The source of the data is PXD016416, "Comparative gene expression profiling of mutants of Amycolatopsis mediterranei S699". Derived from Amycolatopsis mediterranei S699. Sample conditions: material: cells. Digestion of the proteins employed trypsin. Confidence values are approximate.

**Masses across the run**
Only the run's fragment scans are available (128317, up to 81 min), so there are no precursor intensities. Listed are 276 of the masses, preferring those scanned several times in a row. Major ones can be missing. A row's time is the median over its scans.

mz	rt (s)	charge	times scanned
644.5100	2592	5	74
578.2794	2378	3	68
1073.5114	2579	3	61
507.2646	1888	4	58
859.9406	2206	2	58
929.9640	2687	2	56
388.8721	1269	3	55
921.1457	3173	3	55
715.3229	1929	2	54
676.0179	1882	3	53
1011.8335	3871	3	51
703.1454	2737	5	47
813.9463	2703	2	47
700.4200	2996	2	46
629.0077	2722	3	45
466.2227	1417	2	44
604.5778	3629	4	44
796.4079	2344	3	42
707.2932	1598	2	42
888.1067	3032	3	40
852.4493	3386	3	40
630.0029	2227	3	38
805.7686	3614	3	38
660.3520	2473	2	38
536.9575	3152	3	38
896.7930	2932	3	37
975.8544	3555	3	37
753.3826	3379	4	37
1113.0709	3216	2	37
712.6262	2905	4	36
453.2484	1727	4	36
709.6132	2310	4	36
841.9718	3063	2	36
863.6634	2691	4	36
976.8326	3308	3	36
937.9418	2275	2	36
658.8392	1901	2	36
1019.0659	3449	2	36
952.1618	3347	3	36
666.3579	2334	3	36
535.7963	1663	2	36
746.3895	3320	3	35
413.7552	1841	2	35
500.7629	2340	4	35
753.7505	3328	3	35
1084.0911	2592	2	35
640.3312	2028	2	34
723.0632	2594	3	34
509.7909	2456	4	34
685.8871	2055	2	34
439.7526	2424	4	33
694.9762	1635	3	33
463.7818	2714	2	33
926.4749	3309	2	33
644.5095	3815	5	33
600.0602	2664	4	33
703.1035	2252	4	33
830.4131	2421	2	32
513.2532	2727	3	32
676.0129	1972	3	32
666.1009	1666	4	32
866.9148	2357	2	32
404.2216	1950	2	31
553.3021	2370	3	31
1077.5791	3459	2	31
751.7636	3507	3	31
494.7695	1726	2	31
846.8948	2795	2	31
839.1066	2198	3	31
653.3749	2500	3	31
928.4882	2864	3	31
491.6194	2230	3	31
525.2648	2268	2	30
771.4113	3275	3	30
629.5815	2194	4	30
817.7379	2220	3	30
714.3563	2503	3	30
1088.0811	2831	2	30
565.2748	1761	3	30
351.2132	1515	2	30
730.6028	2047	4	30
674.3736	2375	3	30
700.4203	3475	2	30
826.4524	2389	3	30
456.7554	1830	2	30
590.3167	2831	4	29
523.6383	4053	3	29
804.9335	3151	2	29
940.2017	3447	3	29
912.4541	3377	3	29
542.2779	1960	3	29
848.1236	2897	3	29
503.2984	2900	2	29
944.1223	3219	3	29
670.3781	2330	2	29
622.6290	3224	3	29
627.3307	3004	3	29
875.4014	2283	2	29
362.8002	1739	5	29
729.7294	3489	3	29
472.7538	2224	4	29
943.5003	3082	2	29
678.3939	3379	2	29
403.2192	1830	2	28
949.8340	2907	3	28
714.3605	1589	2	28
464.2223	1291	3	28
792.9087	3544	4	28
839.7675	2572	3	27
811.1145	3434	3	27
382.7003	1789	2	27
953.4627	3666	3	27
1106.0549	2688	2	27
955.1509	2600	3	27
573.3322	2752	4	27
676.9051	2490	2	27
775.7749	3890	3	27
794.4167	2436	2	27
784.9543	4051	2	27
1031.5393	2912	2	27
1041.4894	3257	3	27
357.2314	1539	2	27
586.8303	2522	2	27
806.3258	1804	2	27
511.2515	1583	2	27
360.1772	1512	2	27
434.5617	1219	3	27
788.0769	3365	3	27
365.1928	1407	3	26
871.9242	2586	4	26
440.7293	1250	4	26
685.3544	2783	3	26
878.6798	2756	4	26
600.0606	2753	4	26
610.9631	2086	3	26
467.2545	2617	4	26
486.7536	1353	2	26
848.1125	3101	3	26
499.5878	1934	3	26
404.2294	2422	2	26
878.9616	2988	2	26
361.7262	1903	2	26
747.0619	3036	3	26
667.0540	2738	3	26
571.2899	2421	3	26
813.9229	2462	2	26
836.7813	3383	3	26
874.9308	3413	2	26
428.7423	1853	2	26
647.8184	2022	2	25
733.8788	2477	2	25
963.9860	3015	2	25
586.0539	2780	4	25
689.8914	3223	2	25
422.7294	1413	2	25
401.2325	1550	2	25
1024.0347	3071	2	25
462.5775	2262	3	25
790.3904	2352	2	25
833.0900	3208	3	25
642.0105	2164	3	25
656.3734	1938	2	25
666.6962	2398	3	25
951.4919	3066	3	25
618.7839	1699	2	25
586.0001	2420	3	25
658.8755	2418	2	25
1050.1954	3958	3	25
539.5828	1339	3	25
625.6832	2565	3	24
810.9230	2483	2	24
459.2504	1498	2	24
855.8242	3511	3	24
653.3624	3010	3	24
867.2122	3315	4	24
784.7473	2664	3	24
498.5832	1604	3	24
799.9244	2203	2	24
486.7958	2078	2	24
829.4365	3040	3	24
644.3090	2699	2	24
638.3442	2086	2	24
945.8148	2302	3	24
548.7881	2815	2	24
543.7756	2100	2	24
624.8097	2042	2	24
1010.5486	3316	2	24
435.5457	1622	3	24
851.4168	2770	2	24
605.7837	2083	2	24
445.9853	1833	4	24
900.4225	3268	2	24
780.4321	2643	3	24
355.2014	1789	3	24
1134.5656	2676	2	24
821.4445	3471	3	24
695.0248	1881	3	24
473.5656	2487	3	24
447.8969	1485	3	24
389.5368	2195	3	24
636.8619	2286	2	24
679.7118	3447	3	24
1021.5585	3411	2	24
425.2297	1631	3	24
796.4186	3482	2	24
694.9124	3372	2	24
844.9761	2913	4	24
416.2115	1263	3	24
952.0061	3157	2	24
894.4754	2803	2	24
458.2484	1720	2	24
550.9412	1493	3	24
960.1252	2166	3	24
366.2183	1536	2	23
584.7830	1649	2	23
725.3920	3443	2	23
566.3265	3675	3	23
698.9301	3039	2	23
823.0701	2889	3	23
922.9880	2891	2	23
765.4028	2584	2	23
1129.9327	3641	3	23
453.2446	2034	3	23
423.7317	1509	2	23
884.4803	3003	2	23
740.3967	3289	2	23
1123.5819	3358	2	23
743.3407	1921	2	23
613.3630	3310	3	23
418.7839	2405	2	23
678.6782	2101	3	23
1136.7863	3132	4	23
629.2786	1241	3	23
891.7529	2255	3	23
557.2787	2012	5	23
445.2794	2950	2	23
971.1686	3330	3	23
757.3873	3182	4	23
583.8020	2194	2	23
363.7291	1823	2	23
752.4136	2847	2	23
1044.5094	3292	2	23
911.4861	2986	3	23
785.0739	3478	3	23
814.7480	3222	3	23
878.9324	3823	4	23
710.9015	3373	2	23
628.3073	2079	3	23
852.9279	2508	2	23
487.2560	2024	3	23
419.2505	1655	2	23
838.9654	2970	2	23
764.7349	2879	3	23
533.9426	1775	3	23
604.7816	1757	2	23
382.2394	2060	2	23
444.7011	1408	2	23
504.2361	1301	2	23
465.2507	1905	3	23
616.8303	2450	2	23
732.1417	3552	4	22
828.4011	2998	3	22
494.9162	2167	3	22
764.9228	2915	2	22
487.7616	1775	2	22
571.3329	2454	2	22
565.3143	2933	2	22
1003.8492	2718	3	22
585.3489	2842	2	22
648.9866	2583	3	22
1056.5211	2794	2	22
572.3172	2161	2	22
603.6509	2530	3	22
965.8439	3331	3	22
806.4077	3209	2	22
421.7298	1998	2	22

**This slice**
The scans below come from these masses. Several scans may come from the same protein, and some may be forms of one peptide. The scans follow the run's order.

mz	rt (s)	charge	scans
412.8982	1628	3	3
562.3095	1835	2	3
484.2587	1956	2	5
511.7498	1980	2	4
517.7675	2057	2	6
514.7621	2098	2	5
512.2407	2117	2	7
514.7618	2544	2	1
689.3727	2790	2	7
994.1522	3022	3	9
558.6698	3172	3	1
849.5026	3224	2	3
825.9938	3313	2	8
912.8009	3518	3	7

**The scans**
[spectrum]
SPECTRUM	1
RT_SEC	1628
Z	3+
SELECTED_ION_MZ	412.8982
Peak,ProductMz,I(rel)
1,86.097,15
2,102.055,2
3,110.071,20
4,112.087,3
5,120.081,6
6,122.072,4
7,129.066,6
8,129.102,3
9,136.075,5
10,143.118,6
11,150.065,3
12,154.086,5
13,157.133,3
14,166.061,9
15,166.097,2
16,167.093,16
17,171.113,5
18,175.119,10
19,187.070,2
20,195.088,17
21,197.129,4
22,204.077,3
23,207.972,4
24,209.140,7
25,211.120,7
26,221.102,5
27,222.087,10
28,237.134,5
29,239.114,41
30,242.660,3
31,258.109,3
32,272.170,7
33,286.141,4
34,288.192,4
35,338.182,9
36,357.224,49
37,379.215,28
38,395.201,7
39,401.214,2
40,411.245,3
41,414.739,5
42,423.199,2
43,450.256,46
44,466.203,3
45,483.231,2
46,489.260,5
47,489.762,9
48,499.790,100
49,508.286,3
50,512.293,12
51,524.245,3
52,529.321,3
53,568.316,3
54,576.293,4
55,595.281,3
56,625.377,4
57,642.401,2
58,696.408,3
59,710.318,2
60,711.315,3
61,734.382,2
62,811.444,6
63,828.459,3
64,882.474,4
Assignment: THVADALTRPR
Conf.: near certain, 99%
Competing matches: none found
Source protein: CRP/FNR family transcriptional regulator (RAM_07710, A0A9R0U6W2)
Annotated peaks: 86.097 imm. L/I, 110.071 imm. H, 112.087 imm. R-NH3, 143.118 internal-VA-CO, 171.113 internal-VA, 175.119 y1, 187.070 internal-AD, 209.140 internal-HV-CO, 211.120 a2, 221.102 b2-H2O, 237.134 internal-HV, 239.114 b2, 258.109 internal-ADA, 272.170 y2, 286.141 internal-VAD, 338.182 b3, 357.224 y6²⁺, 379.215 y10³⁺, 411.245 y3-NH3, 414.739 y7²⁺, 423.199 internal-HVAD, 450.256 y8²⁺, 499.790 y9²⁺, 512.293 y4-NH3, 524.245 b5, 529.321 y4, 568.316 y10²⁺, 595.281 b6, 625.377 y5-NH3, 642.401 y5, 696.408 y6-NH3, 811.444 y7-NH3, 828.459 y7, 882.474 y8-NH3

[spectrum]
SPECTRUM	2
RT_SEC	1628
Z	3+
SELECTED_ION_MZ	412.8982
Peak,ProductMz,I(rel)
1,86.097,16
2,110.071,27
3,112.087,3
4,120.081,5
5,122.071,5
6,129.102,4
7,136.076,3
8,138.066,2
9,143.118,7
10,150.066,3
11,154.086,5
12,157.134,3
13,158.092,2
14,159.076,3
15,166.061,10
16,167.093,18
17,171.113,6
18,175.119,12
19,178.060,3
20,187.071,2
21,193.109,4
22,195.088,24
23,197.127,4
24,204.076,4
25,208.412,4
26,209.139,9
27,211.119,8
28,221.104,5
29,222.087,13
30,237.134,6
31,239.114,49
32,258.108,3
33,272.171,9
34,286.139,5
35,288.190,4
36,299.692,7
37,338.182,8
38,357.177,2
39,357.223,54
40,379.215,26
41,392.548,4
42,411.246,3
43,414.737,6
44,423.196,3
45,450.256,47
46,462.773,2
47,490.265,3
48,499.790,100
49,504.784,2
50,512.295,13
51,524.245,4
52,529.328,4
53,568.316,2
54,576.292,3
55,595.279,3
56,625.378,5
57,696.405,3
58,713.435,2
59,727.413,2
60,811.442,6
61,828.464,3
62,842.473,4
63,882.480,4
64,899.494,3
Same precursor as scan 1 and at about the same time. Recurring here: scan 1's y4, y6²⁺, y7, y7²⁺, y8²⁺, y9²⁺, y10²⁺ and y10³⁺.
Assignment: THVADALTRPR
Conf.: near certain, 99%
Competing matches: none found
Source protein: CRP/FNR family transcriptional regulator (RAM_07710, A0A9R0U6W2)
Annotated peaks: 86.097 imm. L/I, 110.071 imm. H, 112.087 imm. R-NH3, 143.118 internal-VA-CO, 158.092 y1-NH3, 159.076 internal-AD-CO, 171.113 internal-VA, 175.119 y1, 187.071 internal-AD, 209.139 internal-HV-CO, 211.119 a2, 221.104 b2-H2O, 237.134 internal-HV, 239.114 b2, 258.108 internal-ADA, 272.171 y2, 286.139 internal-VAD, 338.182 b3, 357.177 internal-VADA, 357.223 y6²⁺, 379.215 y10³⁺, 411.246 y3-NH3, 414.737 y7²⁺, 423.196 internal-HVAD, 450.256 y8²⁺, 499.790 y9²⁺, 512.295 y4-NH3, 524.245 b5, 529.328 y4, 568.316 y10²⁺, 595.279 b6, 625.378 y5-NH3, 696.405 y6-NH3, 713.435 y6, 811.442 y7-NH3, 828.464 y7, 882.480 y8-NH3, 899.494 y8

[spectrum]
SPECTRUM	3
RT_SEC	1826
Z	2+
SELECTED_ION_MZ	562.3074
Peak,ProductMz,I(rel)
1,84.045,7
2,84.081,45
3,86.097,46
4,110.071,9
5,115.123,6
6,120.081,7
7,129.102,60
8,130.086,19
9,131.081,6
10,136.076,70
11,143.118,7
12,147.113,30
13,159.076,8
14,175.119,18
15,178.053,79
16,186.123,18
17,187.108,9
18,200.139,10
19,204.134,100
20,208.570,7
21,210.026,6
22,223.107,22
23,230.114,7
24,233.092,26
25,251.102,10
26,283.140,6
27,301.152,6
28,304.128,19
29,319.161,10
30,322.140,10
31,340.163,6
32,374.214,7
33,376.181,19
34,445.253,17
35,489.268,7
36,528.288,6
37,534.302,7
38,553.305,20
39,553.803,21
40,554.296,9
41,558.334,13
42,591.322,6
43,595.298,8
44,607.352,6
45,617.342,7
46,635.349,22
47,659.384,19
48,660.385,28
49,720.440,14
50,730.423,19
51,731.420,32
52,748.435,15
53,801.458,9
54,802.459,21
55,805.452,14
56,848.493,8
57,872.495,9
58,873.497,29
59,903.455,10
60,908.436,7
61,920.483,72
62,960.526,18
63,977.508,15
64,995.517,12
Assignment: RLTYTLGDGK
Conf.: near certain, 99%
Competing matches: none found
Source protein: CRP/FNR family transcriptional regulator (RAM_07710, A0A9R0U6W2)
Annotated peaks: 84.081 imm. K-NH3, 86.097 imm. L/I, 129.102 y1-H2O, 130.086 y1-NH3, 136.076 imm. Y, 147.113 y1, 186.123 y2-H2O, 187.108 y2-NH3, 204.134 y2, 301.152 y3-H2O, 319.161 y3, 376.181 y4, 489.268 y5, 534.302 b4, 553.305 prec-H2O²⁺, 553.803 prec-NH3²⁺, 607.352 a5, 617.342 b5-H2O, 635.349 b5, 720.440 a6, 730.423 b6-H2O, 731.420 b6-NH3, 748.435 b6, 805.452 b7, 903.455 b8-NH3, 920.483 b8, 977.508 b9
Looks chimeric with: YSAAATIAAQR/2 at m/z 561.80, with 175.119 y1, 251.102 b2, 322.140 b3, 374.214 y3, 445.253 y4, 558.334 y5, 659.384 y6, 801.458 y8, 872.495 y9

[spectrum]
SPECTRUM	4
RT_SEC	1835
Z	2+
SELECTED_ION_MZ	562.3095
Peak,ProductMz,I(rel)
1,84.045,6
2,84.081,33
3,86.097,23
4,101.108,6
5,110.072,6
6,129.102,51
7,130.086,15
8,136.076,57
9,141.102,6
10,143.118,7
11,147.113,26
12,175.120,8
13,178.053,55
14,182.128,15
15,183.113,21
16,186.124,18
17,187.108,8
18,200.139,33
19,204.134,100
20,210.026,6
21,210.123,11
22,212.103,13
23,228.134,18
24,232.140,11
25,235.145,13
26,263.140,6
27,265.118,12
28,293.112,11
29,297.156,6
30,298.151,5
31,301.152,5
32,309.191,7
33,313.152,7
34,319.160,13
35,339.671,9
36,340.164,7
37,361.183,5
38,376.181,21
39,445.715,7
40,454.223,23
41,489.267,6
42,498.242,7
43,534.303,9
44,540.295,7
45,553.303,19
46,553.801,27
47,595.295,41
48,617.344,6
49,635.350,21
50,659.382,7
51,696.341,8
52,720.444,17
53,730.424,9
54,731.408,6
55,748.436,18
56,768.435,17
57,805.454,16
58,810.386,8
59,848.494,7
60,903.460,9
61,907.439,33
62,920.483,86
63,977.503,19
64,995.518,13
The same precursor as scan 3 and at about the same time. Shared peaks include that scan's b7, b8, b9, y1, y2, y3, y4 and y5.
Assignment: RLTYTLGDGK
Conf.: near certain, 99%
Competing matches: none found
Source protein: CRP/FNR family transcriptional regulator (RAM_07710, A0A9R0U6W2)
Annotated peaks: 84.081 imm. K-NH3, 86.097 imm. L/I, 101.108 imm. K, 129.102 y1-H2O, 130.086 y1-NH3, 136.076 imm. Y, 147.113 y1, 186.124 y2-H2O, 187.108 y2-NH3, 204.134 y2, 265.118 internal-TY, 301.152 y3-H2O, 319.160 y3, 376.181 y4, 489.267 y5, 534.303 b4, 553.303 prec-H2O²⁺, 617.344 b5-H2O, 635.350 b5, 720.444 a6, 730.424 b6-H2O, 731.408 b6-NH3, 748.436 b6, 805.454 b7, 903.460 b8-NH3, 920.483 b8, 977.503 b9

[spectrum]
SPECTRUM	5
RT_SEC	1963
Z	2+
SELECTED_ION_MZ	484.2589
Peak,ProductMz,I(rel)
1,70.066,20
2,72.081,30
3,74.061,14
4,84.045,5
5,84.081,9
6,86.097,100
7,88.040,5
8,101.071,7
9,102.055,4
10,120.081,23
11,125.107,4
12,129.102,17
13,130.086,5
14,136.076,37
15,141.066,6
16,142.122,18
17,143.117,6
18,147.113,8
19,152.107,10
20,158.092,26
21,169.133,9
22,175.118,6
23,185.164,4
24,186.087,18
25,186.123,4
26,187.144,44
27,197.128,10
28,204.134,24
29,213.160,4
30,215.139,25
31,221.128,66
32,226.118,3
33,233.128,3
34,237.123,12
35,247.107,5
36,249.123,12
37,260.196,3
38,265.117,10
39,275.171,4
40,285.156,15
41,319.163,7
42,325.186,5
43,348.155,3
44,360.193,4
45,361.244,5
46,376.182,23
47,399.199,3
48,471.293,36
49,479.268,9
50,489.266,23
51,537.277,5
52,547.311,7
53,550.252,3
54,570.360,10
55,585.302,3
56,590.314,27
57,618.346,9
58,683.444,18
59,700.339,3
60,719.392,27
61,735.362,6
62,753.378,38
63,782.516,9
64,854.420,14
Against scan 3, this peptide measures about 156.10 Da lighter. The peaks in common include that scan's y1, y2, y3, y4 and y5.
Assignment: LTYTLGDGK
Conf.: near certain, 99%
Competing matches: none found
Source protein: CRP/FNR family transcriptional regulator (RAM_07710, A0A9R0U6W2)
Annotated peaks: 74.061 imm. T, 84.081 imm. K-NH3, 86.097 imm. L/I, 88.040 imm. D, 129.102 y1-H2O, 130.086 y1-NH3, 136.076 imm. Y, 147.113 y1, 186.123 y2-H2O, 187.144 a2, 197.128 b2-H2O, 204.134 y2, 215.139 b2, 237.123 internal-TY-CO, 247.107 internal-TY-H2O, 265.117 internal-TY, 319.163 y3, 360.193 b3-H2O, 376.182 y4, 489.266 y5, 590.314 y6, 735.362 y7-H2O, 753.378 y7, 854.420 y8
Looks chimeric with: NAVIVPVGAK/2 at m/z 484.30, with 186.087 b2, 275.171 y3, 285.156 b3, 471.293 y5, 570.360 y6, 683.444 y7, 782.516 y8

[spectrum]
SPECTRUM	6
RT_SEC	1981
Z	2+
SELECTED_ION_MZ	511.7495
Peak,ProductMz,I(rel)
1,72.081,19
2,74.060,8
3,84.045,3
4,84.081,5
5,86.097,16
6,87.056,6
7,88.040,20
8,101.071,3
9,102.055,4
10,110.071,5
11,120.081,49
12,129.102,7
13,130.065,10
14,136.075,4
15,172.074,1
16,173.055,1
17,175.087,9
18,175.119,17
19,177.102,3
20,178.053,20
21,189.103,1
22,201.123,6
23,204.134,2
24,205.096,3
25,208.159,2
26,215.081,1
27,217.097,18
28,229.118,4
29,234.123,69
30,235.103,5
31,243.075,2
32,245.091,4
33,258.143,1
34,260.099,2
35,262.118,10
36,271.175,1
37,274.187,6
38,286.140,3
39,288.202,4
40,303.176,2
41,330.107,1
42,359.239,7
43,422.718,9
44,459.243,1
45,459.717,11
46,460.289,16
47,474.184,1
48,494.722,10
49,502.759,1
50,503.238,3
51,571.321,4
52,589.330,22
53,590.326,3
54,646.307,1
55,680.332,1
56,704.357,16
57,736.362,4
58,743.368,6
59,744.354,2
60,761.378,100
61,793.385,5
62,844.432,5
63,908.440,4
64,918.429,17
Assignment: NFGDETALR
Conf.: near certain, 99%
Competing matches: none found
Source protein: a variant or close relative of CRP/FNR family transcriptional regulator (RAM_07710, A0A9R0U6W2)
Annotated peaks: 74.060 imm. T, 84.045 imm. E-H2O, 86.097 imm. L/I, 87.056 a1, 88.040 imm. D, 102.055 imm. E, 120.081 imm. F, 173.055 internal-GD, 175.119 y1, 177.102 internal-FG-CO, 205.096 internal-FG, 234.123 a2, 245.091 b2-NH3, 262.118 b2, 271.175 y2-NH3, 288.202 y2, 359.239 y3, 460.289 y4, 503.238 prec-NH3²⁺, 571.321 y5-H2O, 589.330 y5, 704.357 y6, 743.368 y7-H2O, 744.354 y7-NH3, 761.378 y7, 908.440 y8

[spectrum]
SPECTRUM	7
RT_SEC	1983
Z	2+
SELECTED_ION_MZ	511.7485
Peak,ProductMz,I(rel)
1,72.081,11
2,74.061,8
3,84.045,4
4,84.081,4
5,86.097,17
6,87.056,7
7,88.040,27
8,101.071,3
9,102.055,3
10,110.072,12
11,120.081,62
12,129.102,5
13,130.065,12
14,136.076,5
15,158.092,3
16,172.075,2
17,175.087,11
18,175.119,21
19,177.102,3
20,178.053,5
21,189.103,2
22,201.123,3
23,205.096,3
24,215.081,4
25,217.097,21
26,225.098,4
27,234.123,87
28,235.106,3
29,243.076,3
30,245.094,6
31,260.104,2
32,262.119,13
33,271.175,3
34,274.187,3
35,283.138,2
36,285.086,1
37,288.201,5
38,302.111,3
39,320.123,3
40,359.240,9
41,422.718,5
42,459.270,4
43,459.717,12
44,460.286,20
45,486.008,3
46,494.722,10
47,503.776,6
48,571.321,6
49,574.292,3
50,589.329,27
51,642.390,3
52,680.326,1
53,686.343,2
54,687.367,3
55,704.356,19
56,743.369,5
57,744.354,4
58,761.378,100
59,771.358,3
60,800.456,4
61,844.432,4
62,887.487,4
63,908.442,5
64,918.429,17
Same precursor as scan 6 and at about the same time. Recurring here: that scan's y1, y2, y3, y4, y5, y6, y7 and y8.
Assignment: NFGDETALR
Conf.: near certain, 99%
Competing matches: none found
Source protein: a variant or close relative of CRP/FNR family transcriptional regulator (RAM_07710, A0A9R0U6W2)
Annotated peaks: 74.061 imm. T, 84.045 imm. E-H2O, 86.097 imm. L/I, 87.056 a1, 88.040 imm. D, 102.055 imm. E, 120.081 imm. F, 158.092 y1-NH3, 175.119 y1, 177.102 internal-FG-CO, 205.096 internal-FG, 234.123 a2, 245.094 b2-NH3, 262.119 b2, 271.175 y2-NH3, 288.201 y2, 302.111 b3-NH3, 320.123 internal-FGD, 359.240 y3, 460.286 y4, 571.321 y5-H2O, 589.329 y5, 686.343 y6-H2O, 704.356 y6, 743.369 y7-H2O, 744.354 y7-NH3, 761.378 y7, 908.442 y8

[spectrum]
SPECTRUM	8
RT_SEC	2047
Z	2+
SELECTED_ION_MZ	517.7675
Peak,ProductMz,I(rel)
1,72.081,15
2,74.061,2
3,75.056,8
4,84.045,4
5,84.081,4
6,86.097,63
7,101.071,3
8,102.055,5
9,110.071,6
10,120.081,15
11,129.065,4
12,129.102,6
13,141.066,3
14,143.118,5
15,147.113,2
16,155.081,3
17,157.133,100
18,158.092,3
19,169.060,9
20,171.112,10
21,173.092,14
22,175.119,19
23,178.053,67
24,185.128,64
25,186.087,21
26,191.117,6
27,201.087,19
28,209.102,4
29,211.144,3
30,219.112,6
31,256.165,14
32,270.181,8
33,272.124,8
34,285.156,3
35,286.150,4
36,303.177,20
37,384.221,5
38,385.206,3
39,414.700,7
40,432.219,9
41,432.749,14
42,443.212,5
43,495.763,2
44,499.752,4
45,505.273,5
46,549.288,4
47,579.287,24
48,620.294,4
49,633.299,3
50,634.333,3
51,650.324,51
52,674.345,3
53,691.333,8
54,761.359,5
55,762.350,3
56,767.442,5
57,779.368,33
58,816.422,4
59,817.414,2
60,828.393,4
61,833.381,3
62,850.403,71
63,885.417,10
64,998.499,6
Assignment: ALAEAFEQR
Conf.: near certain, 99%
Competing matches: none found
Source protein: CRP/FNR family transcriptional regulator (RAM_07710, A0A9R0U6W2)
Annotated peaks: 84.045 imm. E-H2O, 86.097 imm. L/I, 101.071 imm. Q, 102.055 imm. E, 120.081 imm. F, 157.133 a2, 158.092 y1-NH3, 173.092 internal-AE-CO, 175.119 y1, 185.128 b2, 191.117 internal-AF-CO, 201.087 internal-AE, 219.112 internal-AF, 256.165 b3, 272.124 internal-AEA, 286.150 y2-NH3, 303.177 y2, 385.206 b4, 432.219 y3, 579.287 y4, 633.299 y5-NH3, 650.324 y5, 761.359 y6-H2O, 779.368 y6, 833.381 y7-NH3, 850.403 y7

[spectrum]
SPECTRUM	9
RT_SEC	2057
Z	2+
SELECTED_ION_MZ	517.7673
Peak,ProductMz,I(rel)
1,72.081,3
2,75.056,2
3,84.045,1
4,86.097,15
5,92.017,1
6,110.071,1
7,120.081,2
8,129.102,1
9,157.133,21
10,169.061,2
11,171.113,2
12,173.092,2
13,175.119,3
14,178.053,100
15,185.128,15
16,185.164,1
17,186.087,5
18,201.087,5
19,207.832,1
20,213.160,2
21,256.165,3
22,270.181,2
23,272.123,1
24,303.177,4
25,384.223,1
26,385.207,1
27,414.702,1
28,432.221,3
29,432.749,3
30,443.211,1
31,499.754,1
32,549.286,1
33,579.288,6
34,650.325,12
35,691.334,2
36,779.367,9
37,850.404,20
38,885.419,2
The same precursor as scan 8 and at about the same time. Recurring here: scan 8's b4, y1, y2, y3, y4, y5, y6 and y7.
Assignment: ALAEAFEQR
Conf.: near certain, 99%
Competing matches: none found
Source protein: CRP/FNR family transcriptional regulator (RAM_07710, A0A9R0U6W2)
Annotated peaks: 84.045 imm. E-H2O, 86.097 imm. L/I, 120.081 imm. F, 157.133 a2, 173.092 internal-AE-CO, 175.119 y1, 185.128 b2, 201.087 internal-AE, 256.165 b3, 272.123 internal-AEA, 303.177 y2, 385.207 b4, 432.221 y3, 579.288 y4, 650.325 y5, 779.367 y6, 850.404 y7

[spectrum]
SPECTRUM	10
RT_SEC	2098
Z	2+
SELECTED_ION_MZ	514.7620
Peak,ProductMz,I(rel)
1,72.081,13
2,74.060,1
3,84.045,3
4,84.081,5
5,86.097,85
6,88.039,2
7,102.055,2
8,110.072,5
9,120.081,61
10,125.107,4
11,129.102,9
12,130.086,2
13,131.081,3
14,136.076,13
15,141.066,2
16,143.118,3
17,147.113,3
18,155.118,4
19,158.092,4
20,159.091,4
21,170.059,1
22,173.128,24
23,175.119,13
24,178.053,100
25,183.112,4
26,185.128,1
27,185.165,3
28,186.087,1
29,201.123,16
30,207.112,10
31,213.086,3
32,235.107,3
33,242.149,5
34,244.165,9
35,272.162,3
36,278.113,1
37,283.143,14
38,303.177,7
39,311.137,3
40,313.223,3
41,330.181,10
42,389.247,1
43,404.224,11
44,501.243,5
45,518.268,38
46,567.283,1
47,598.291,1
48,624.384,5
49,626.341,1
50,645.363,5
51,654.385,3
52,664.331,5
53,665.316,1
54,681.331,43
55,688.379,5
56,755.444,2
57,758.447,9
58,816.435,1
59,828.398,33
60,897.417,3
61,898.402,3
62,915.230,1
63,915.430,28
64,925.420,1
Assignment: LSFYNTGAR
Conf.: near certain, 99%
Competing matches: none found
Source protein: CRP/FNR family transcriptional regulator (RAM_07710, A0A9R0U6W2)
Annotated peaks: 74.060 imm. T, 86.097 imm. L/I, 120.081 imm. F, 136.076 imm. Y, 158.092 y1-NH3, 173.128 a2, 175.119 y1, 183.112 b2-H2O, 201.123 b2, 207.112 internal-SF-CO, 235.107 internal-SF, 278.113 internal-YN, 283.143 internal-FY-CO, 303.177 y3, 311.137 internal-FY, 330.181 b3-H2O, 404.224 y4, 501.243 y5-NH3, 518.268 y5, 681.331 y6, 828.398 y7, 897.417 y8-H2O, 898.402 y8-NH3, 915.430 y8

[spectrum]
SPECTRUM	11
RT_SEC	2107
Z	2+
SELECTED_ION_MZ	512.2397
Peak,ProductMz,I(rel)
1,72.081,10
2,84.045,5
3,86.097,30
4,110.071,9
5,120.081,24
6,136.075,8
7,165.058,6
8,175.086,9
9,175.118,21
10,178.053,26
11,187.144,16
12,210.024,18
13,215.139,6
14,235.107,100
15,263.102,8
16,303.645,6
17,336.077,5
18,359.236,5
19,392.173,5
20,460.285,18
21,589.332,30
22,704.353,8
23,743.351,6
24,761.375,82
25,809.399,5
Assignment: DFGDETALR
Conf.: near certain, 99%
Competing matches: none found
Source protein: CRP/FNR family transcriptional regulator (RAM_07710, A0A9R0U6W2)
Annotated peaks: 84.045 imm. E-H2O, 86.097 imm. L/I, 120.081 imm. F, 175.118 y1, 235.107 a2, 263.102 b2, 359.236 y3, 460.285 y4, 589.332 y5, 704.353 y6, 761.375 y7

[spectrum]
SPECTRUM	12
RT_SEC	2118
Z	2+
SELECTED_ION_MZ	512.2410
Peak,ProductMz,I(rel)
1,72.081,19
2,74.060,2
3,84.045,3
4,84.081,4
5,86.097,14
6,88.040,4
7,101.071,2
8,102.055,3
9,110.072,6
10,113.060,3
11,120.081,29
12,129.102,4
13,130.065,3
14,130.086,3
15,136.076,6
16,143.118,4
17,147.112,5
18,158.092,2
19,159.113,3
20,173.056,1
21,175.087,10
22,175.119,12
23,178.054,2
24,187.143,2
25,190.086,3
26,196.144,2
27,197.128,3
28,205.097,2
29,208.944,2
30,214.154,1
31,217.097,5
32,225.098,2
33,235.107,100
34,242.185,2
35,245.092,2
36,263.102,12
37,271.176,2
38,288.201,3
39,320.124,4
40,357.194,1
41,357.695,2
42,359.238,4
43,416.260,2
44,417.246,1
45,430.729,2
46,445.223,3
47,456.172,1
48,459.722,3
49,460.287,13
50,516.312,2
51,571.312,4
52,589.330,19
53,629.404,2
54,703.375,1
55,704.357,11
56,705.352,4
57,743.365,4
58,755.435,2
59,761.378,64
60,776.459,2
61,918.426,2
Same precursor as scan 11 and at about the same time. Recurring here: scan 11's b2, y1, y3, y4, y5, y6 and y7.
Assignment: DFGDETALR
Conf.: near certain, 99%
Competing matches: none found
Source protein: CRP/FNR family transcriptional regulator (RAM_07710, A0A9R0U6W2)
Annotated peaks: 74.060 imm. T, 84.045 imm. E-H2O, 86.097 imm. L/I, 88.040 a1, 102.055 imm. E, 120.081 imm. F, 158.092 y1-NH3, 173.056 internal-GD, 175.119 y1, 205.097 internal-FG, 235.107 a2, 245.092 b2-H2O, 263.102 b2, 271.176 y2-NH3, 288.201 y2, 320.124 b3, 359.238 y3, 460.287 y4, 589.330 y5, 704.357 y6, 743.365 y7-H2O, 761.378 y7

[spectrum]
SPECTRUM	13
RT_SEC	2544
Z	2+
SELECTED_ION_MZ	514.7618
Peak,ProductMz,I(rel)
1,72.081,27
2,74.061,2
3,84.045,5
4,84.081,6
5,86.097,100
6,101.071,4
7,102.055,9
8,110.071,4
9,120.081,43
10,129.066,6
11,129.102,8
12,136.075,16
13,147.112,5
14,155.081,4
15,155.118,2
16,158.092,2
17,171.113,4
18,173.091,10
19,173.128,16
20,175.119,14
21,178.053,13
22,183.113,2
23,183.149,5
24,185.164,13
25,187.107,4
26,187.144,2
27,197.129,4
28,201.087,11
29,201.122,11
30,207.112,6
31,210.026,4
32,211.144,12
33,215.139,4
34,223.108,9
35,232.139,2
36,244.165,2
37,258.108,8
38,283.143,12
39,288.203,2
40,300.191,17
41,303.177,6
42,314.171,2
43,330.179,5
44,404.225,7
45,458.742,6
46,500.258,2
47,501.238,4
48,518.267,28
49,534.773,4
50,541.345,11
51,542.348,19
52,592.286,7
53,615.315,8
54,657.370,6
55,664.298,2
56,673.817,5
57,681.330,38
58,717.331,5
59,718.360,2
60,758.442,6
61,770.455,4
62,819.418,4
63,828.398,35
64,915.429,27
Same precursor as scan 10, but 7 min later. The peaks in common include that scan's b2, y1, y3, y4, y5, y6, y7 and y8.
Assignment: LSFYNTGAR
Conf.: near certain, 99%
Competing matches: none found
Source protein: CRP/FNR family transcriptional regulator (RAM_07710, A0A9R0U6W2)
Annotated peaks: 74.061 imm. T, 86.097 imm. L/I, 101.071 internal-GA-CO, 120.081 imm. F, 129.066 internal-GA, 136.075 imm. Y, 158.092 y1-NH3, 173.128 a2, 175.119 y1, 183.113 b2-H2O, 201.122 b2, 303.177 y3, 330.179 b3-H2O, 404.225 y4, 500.258 y5-H2O, 501.238 y5-NH3, 518.267 y5, 664.298 y6-NH3, 681.330 y6, 828.398 y7, 915.429 y8

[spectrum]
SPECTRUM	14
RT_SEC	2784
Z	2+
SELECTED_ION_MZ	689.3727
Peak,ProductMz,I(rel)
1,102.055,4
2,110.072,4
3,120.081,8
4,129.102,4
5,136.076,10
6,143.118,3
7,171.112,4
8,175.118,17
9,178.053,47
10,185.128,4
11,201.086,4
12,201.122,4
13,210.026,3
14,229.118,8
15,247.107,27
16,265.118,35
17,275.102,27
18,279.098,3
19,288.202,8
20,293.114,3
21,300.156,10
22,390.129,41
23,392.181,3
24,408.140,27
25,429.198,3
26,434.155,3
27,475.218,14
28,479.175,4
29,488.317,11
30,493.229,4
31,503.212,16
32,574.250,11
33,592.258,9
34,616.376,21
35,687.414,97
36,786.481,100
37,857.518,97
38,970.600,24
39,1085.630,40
Assignment: EYDLAVAQTVLR
Conf.: near certain, 99%
Competing matches: none found
Source protein: CRP/FNR family transcriptional regulator (RAM_07710, A0A9R0U6W2)
Annotated peaks: 102.055 a1, 136.076 imm. Y, 143.118 internal-AV-CO, 171.112 internal-AV, 175.118 y1, 185.128 internal-LA, 201.122 internal-TV, 229.118 internal-DL, 265.118 a2, 275.102 b2-H2O, 279.098 internal-YD, 288.202 y2, 293.114 b2, 300.156 internal-DLA, 390.129 b3-H2O, 392.181 internal-YDL, 408.140 b3, 488.317 y4, 503.212 b4-H2O, 574.250 b5-H2O, 592.258 b5, 616.376 y5, 687.414 y6, 786.481 y7, 857.518 y8, 970.600 y9, 1085.630 y10

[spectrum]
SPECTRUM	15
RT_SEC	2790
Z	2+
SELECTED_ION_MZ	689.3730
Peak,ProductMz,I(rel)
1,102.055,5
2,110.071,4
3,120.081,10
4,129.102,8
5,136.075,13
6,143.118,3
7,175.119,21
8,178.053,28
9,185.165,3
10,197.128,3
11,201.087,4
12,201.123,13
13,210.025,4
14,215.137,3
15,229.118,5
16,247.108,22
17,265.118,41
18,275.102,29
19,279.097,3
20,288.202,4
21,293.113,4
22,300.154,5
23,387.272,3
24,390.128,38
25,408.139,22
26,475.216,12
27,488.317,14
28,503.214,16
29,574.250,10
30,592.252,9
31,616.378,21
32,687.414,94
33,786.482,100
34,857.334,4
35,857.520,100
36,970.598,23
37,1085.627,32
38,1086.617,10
The same precursor as scan 14 and at about the same time. Shared peaks include that scan's y2, y4, y5, y6, y7, y8, y9 and y10.
Assignment: EYDLAVAQTVLR
Conf.: near certain, 99%
Competing matches: none found
Source protein: CRP/FNR family transcriptional regulator (RAM_07710, A0A9R0U6W2)
Annotated peaks: 102.055 a1, 136.075 imm. Y, 175.119 y1, 201.123 internal-TV, 229.118 internal-DL, 265.118 a2, 275.102 b2-H2O, 279.097 internal-YD, 288.202 y2, 293.113 b2, 300.154 internal-DLA, 387.272 y3, 390.128 b3-H2O, 408.139 b3, 488.317 y4, 503.214 b4-H2O, 574.250 b5-H2O, 592.252 b5, 616.378 y5, 687.414 y6, 786.482 y7, 857.520 y8, 970.598 y9, 1085.627 y10

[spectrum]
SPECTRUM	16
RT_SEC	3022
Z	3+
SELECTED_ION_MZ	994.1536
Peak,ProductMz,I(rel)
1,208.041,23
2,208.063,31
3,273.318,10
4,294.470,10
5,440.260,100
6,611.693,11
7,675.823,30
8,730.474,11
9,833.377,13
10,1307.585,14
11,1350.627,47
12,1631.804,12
Assignment: GEAAIDLAAGHDGEPLLPGTYVDYDPAPR
Conf.: toss-up, 60%
Competing matches: other (toss-up, 40%)
Source protein: CRP/FNR family transcriptional regulator (RAM_07710, A0A9R0U6W2), if the peptide is right
Annotated peaks: 440.260 y4, 675.823 y12²⁺, 833.377 y7, 1307.585 b14, 1350.627 y12

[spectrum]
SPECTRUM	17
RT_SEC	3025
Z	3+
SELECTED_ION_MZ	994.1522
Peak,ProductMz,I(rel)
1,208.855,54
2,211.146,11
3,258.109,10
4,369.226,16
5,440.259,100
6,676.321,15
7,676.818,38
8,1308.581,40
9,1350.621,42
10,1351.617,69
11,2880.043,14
Assignment: GEAAIDLAAGHDGEPLLPGTYVDYDPAPR
Conf.: toss-up, 60%
Competing matches: other (toss-up, 40%)
Source protein: CRP/FNR family transcriptional regulator (RAM_07710, A0A9R0U6W2), if the peptide is right
Annotated peaks: 258.109 b3, 440.259 y4, 1350.621 y12, 1351.617 y12+i

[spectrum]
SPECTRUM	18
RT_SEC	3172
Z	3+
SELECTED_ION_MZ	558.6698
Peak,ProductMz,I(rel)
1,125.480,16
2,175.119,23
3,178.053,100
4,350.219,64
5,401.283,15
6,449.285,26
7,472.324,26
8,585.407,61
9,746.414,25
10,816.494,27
Assignment: IHVVPAELTELALLR
Conf.: near certain, 99%
Competing matches: none found
Source protein: a variant or close relative of CRP/FNR family transcriptional regulator (RAM_07710, A0A9R0U6W2)
Annotated peaks: 175.119 y1, 350.219 b3, 401.283 y3, 449.285 b4, 472.324 y4, 585.407 y5, 746.414 b7

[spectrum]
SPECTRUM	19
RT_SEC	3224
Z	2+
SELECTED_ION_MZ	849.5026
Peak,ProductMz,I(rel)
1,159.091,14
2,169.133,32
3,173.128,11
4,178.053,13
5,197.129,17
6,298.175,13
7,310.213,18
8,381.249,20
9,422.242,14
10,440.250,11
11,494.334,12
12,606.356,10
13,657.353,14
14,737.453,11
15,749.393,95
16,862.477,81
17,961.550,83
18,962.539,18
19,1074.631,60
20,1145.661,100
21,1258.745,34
Assignment: AATPVIALVLPAATYAR
Conf.: very likely, 90%
Competing matches: none found
Source protein: CRP/FNR family transcriptional regulator (RAM_07710, A0A9R0U6W2)
Annotated peaks: 169.133 internal-PV-CO, 197.129 internal-PV, 298.175 internal-TPV, 310.213 internal-PVI, 381.249 internal-PVIA, 422.242 b5-H2O, 440.250 b5, 494.334 internal-PVIAL, 606.356 b7-H2O, 737.453 b8, 749.393 y7, 862.477 y8, 961.550 y9, 1074.631 y10, 1145.661 y11, 1258.745 y12

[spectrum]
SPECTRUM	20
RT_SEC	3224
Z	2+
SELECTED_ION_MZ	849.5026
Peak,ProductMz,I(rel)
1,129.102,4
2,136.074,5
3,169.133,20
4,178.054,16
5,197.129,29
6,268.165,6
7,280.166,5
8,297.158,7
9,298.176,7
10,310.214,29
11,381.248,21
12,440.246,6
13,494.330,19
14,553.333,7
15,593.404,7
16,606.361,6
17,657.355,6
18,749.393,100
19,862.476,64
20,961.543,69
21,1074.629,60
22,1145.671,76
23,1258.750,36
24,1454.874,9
Same precursor as scan 19 and at about the same time. Shared peaks include scan 19's b5, y7, y8, y9, y10, y11 and y12.
Assignment: AATPVIALVLPAATYAR
Conf.: very likely, 90%
Competing matches: none found
Source protein: CRP/FNR family transcriptional regulator (RAM_07710, A0A9R0U6W2)
Annotated peaks: 136.074 imm. Y, 169.133 internal-PV-CO, 197.129 internal-PV, 280.166 internal-TPV-H2O, 298.176 internal-TPV, 310.214 internal-PVI, 381.248 internal-PVIA, 440.246 b5, 494.330 internal-PVIAL, 553.333 b6, 593.404 internal-PVIALV, 606.361 b7-H2O, 749.393 y7, 862.476 y8, 961.543 y9, 1074.629 y10, 1145.671 y11, 1258.750 y12, 1454.874 y14

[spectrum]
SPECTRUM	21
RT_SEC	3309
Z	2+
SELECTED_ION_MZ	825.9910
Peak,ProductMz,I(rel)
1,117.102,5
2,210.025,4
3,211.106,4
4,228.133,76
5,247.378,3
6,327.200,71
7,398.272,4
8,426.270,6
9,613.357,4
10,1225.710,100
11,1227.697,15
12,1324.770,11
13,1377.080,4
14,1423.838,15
Assignment: VQVVPAELTELALLR
Conf.: toss-up, 60%
Competing matches: other (toss-up, 40%)
Source protein: CRP/FNR family transcriptional regulator (RAM_07710, A0A9R0U6W2), if the peptide is right
Annotated peaks: 211.106 b2-NH3, 228.133 b2, 327.200 b3, 398.272 a4, 426.270 b4, 613.357 y11²⁺, 1225.710 y11, 1324.770 y12, 1423.838 y13

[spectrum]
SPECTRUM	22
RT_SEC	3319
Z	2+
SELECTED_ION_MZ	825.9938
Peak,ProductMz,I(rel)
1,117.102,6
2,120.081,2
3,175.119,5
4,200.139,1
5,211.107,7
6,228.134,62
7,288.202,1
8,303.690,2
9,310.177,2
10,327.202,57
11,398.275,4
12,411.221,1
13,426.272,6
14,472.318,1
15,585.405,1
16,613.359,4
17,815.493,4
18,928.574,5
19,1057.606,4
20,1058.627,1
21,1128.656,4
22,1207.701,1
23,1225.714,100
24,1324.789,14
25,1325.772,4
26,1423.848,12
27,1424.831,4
Assignment: VQVVPAELTELALLR
Conf.: near certain, 99%
Competing matches: none found
Source protein: CRP/FNR family transcriptional regulator (RAM_07710, A0A9R0U6W2)
Annotated peaks: 175.119 y1, 200.139 a2, 211.107 b2-NH3, 228.134 b2, 288.202 y2, 310.177 b3-NH3, 327.202 b3, 398.275 a4, 411.221 internal-PAEL, 426.272 b4, 472.318 y4, 585.405 y5, 613.359 y11²⁺, 815.493 y7, 928.574 y8, 1057.606 y9, 1128.656 y10, 1207.701 y11-H2O, 1225.714 y11, 1324.789 y12, 1423.848 y13

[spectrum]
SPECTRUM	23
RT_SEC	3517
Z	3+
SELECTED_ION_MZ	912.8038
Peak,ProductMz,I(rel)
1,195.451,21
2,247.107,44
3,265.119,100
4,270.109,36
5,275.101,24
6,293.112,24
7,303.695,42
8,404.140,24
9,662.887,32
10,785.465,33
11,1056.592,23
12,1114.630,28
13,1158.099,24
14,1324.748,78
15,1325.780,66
Assignment: EYEPGDTLFTTGTPLDTLFLLAHGK
Conf.: toss-up, 60%
Competing matches: other (toss-up, 40%)
Source protein: CRP/FNR family transcriptional regulator (RAM_07710, A0A9R0U6W2), if the peptide is right
Annotated peaks: 265.119 a2, 270.109 internal-PGD, 275.101 b2-H2O, 293.112 b2, 404.140 b3-H2O, 662.887 y12²⁺, 785.465 y7, 1114.630 y10, 1158.099 y22²⁺, 1324.748 y12

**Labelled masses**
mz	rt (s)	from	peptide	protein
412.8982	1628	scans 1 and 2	THVADALTRPR	CRP/FNR family transcriptional regulator (A0A9R0U6W2)
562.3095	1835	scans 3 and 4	RLTYTLGDGK	CRP/FNR family transcriptional regulator (A0A9R0U6W2)
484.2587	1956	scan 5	LTYTLGDGK	CRP/FNR family transcriptional regulator (A0A9R0U6W2)
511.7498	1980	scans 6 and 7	NFGDETALR	a variant or close relative of CRP/FNR family transcriptional regulator (A0A9R0U6W2)
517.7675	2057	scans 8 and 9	ALAEAFEQR	CRP/FNR family transcriptional regulator (A0A9R0U6W2)
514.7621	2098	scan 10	LSFYNTGAR	CRP/FNR family transcriptional regulator (A0A9R0U6W2)
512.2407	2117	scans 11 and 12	DFGDETALR	CRP/FNR family transcriptional regulator (A0A9R0U6W2)
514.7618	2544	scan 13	LSFYNTGAR	CRP/FNR family transcriptional regulator (A0A9R0U6W2)
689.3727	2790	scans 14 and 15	EYDLAVAQTVLR	CRP/FNR family transcriptional regulator (A0A9R0U6W2)
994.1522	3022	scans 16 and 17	GEAAIDLAAGHDGEPLLPGTYVDYDPAPR (uncertain)	CRP/FNR family transcriptional regulator (A0A9R0U6W2), if the peptide is right
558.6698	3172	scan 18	IHVVPAELTELALLR	a variant or close relative of CRP/FNR family transcriptional regulator (A0A9R0U6W2)
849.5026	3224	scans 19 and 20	AATPVIALVLPAATYAR	CRP/FNR family transcriptional regulator (A0A9R0U6W2)
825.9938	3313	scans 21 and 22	VQVVPAELTELALLR	CRP/FNR family transcriptional regulator (A0A9R0U6W2)
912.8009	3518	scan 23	EYEPGDTLFTTGTPLDTLFLLAHGK (uncertain)	CRP/FNR family transcriptional regulator (A0A9R0U6W2), if the peptide is right

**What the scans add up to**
- Scans 1, 2, 3, 4, 5, 6, 7, 8, 9, 10, 11, 12, 13, 14, 15, 18, 19, 20 and 22: 11 peptides of CRP/FNR family transcriptional regulator (RAM_07710, A0A9R0U6W2) or of its close relatives. Scans 16, 17, 21 and 23 may belong here too.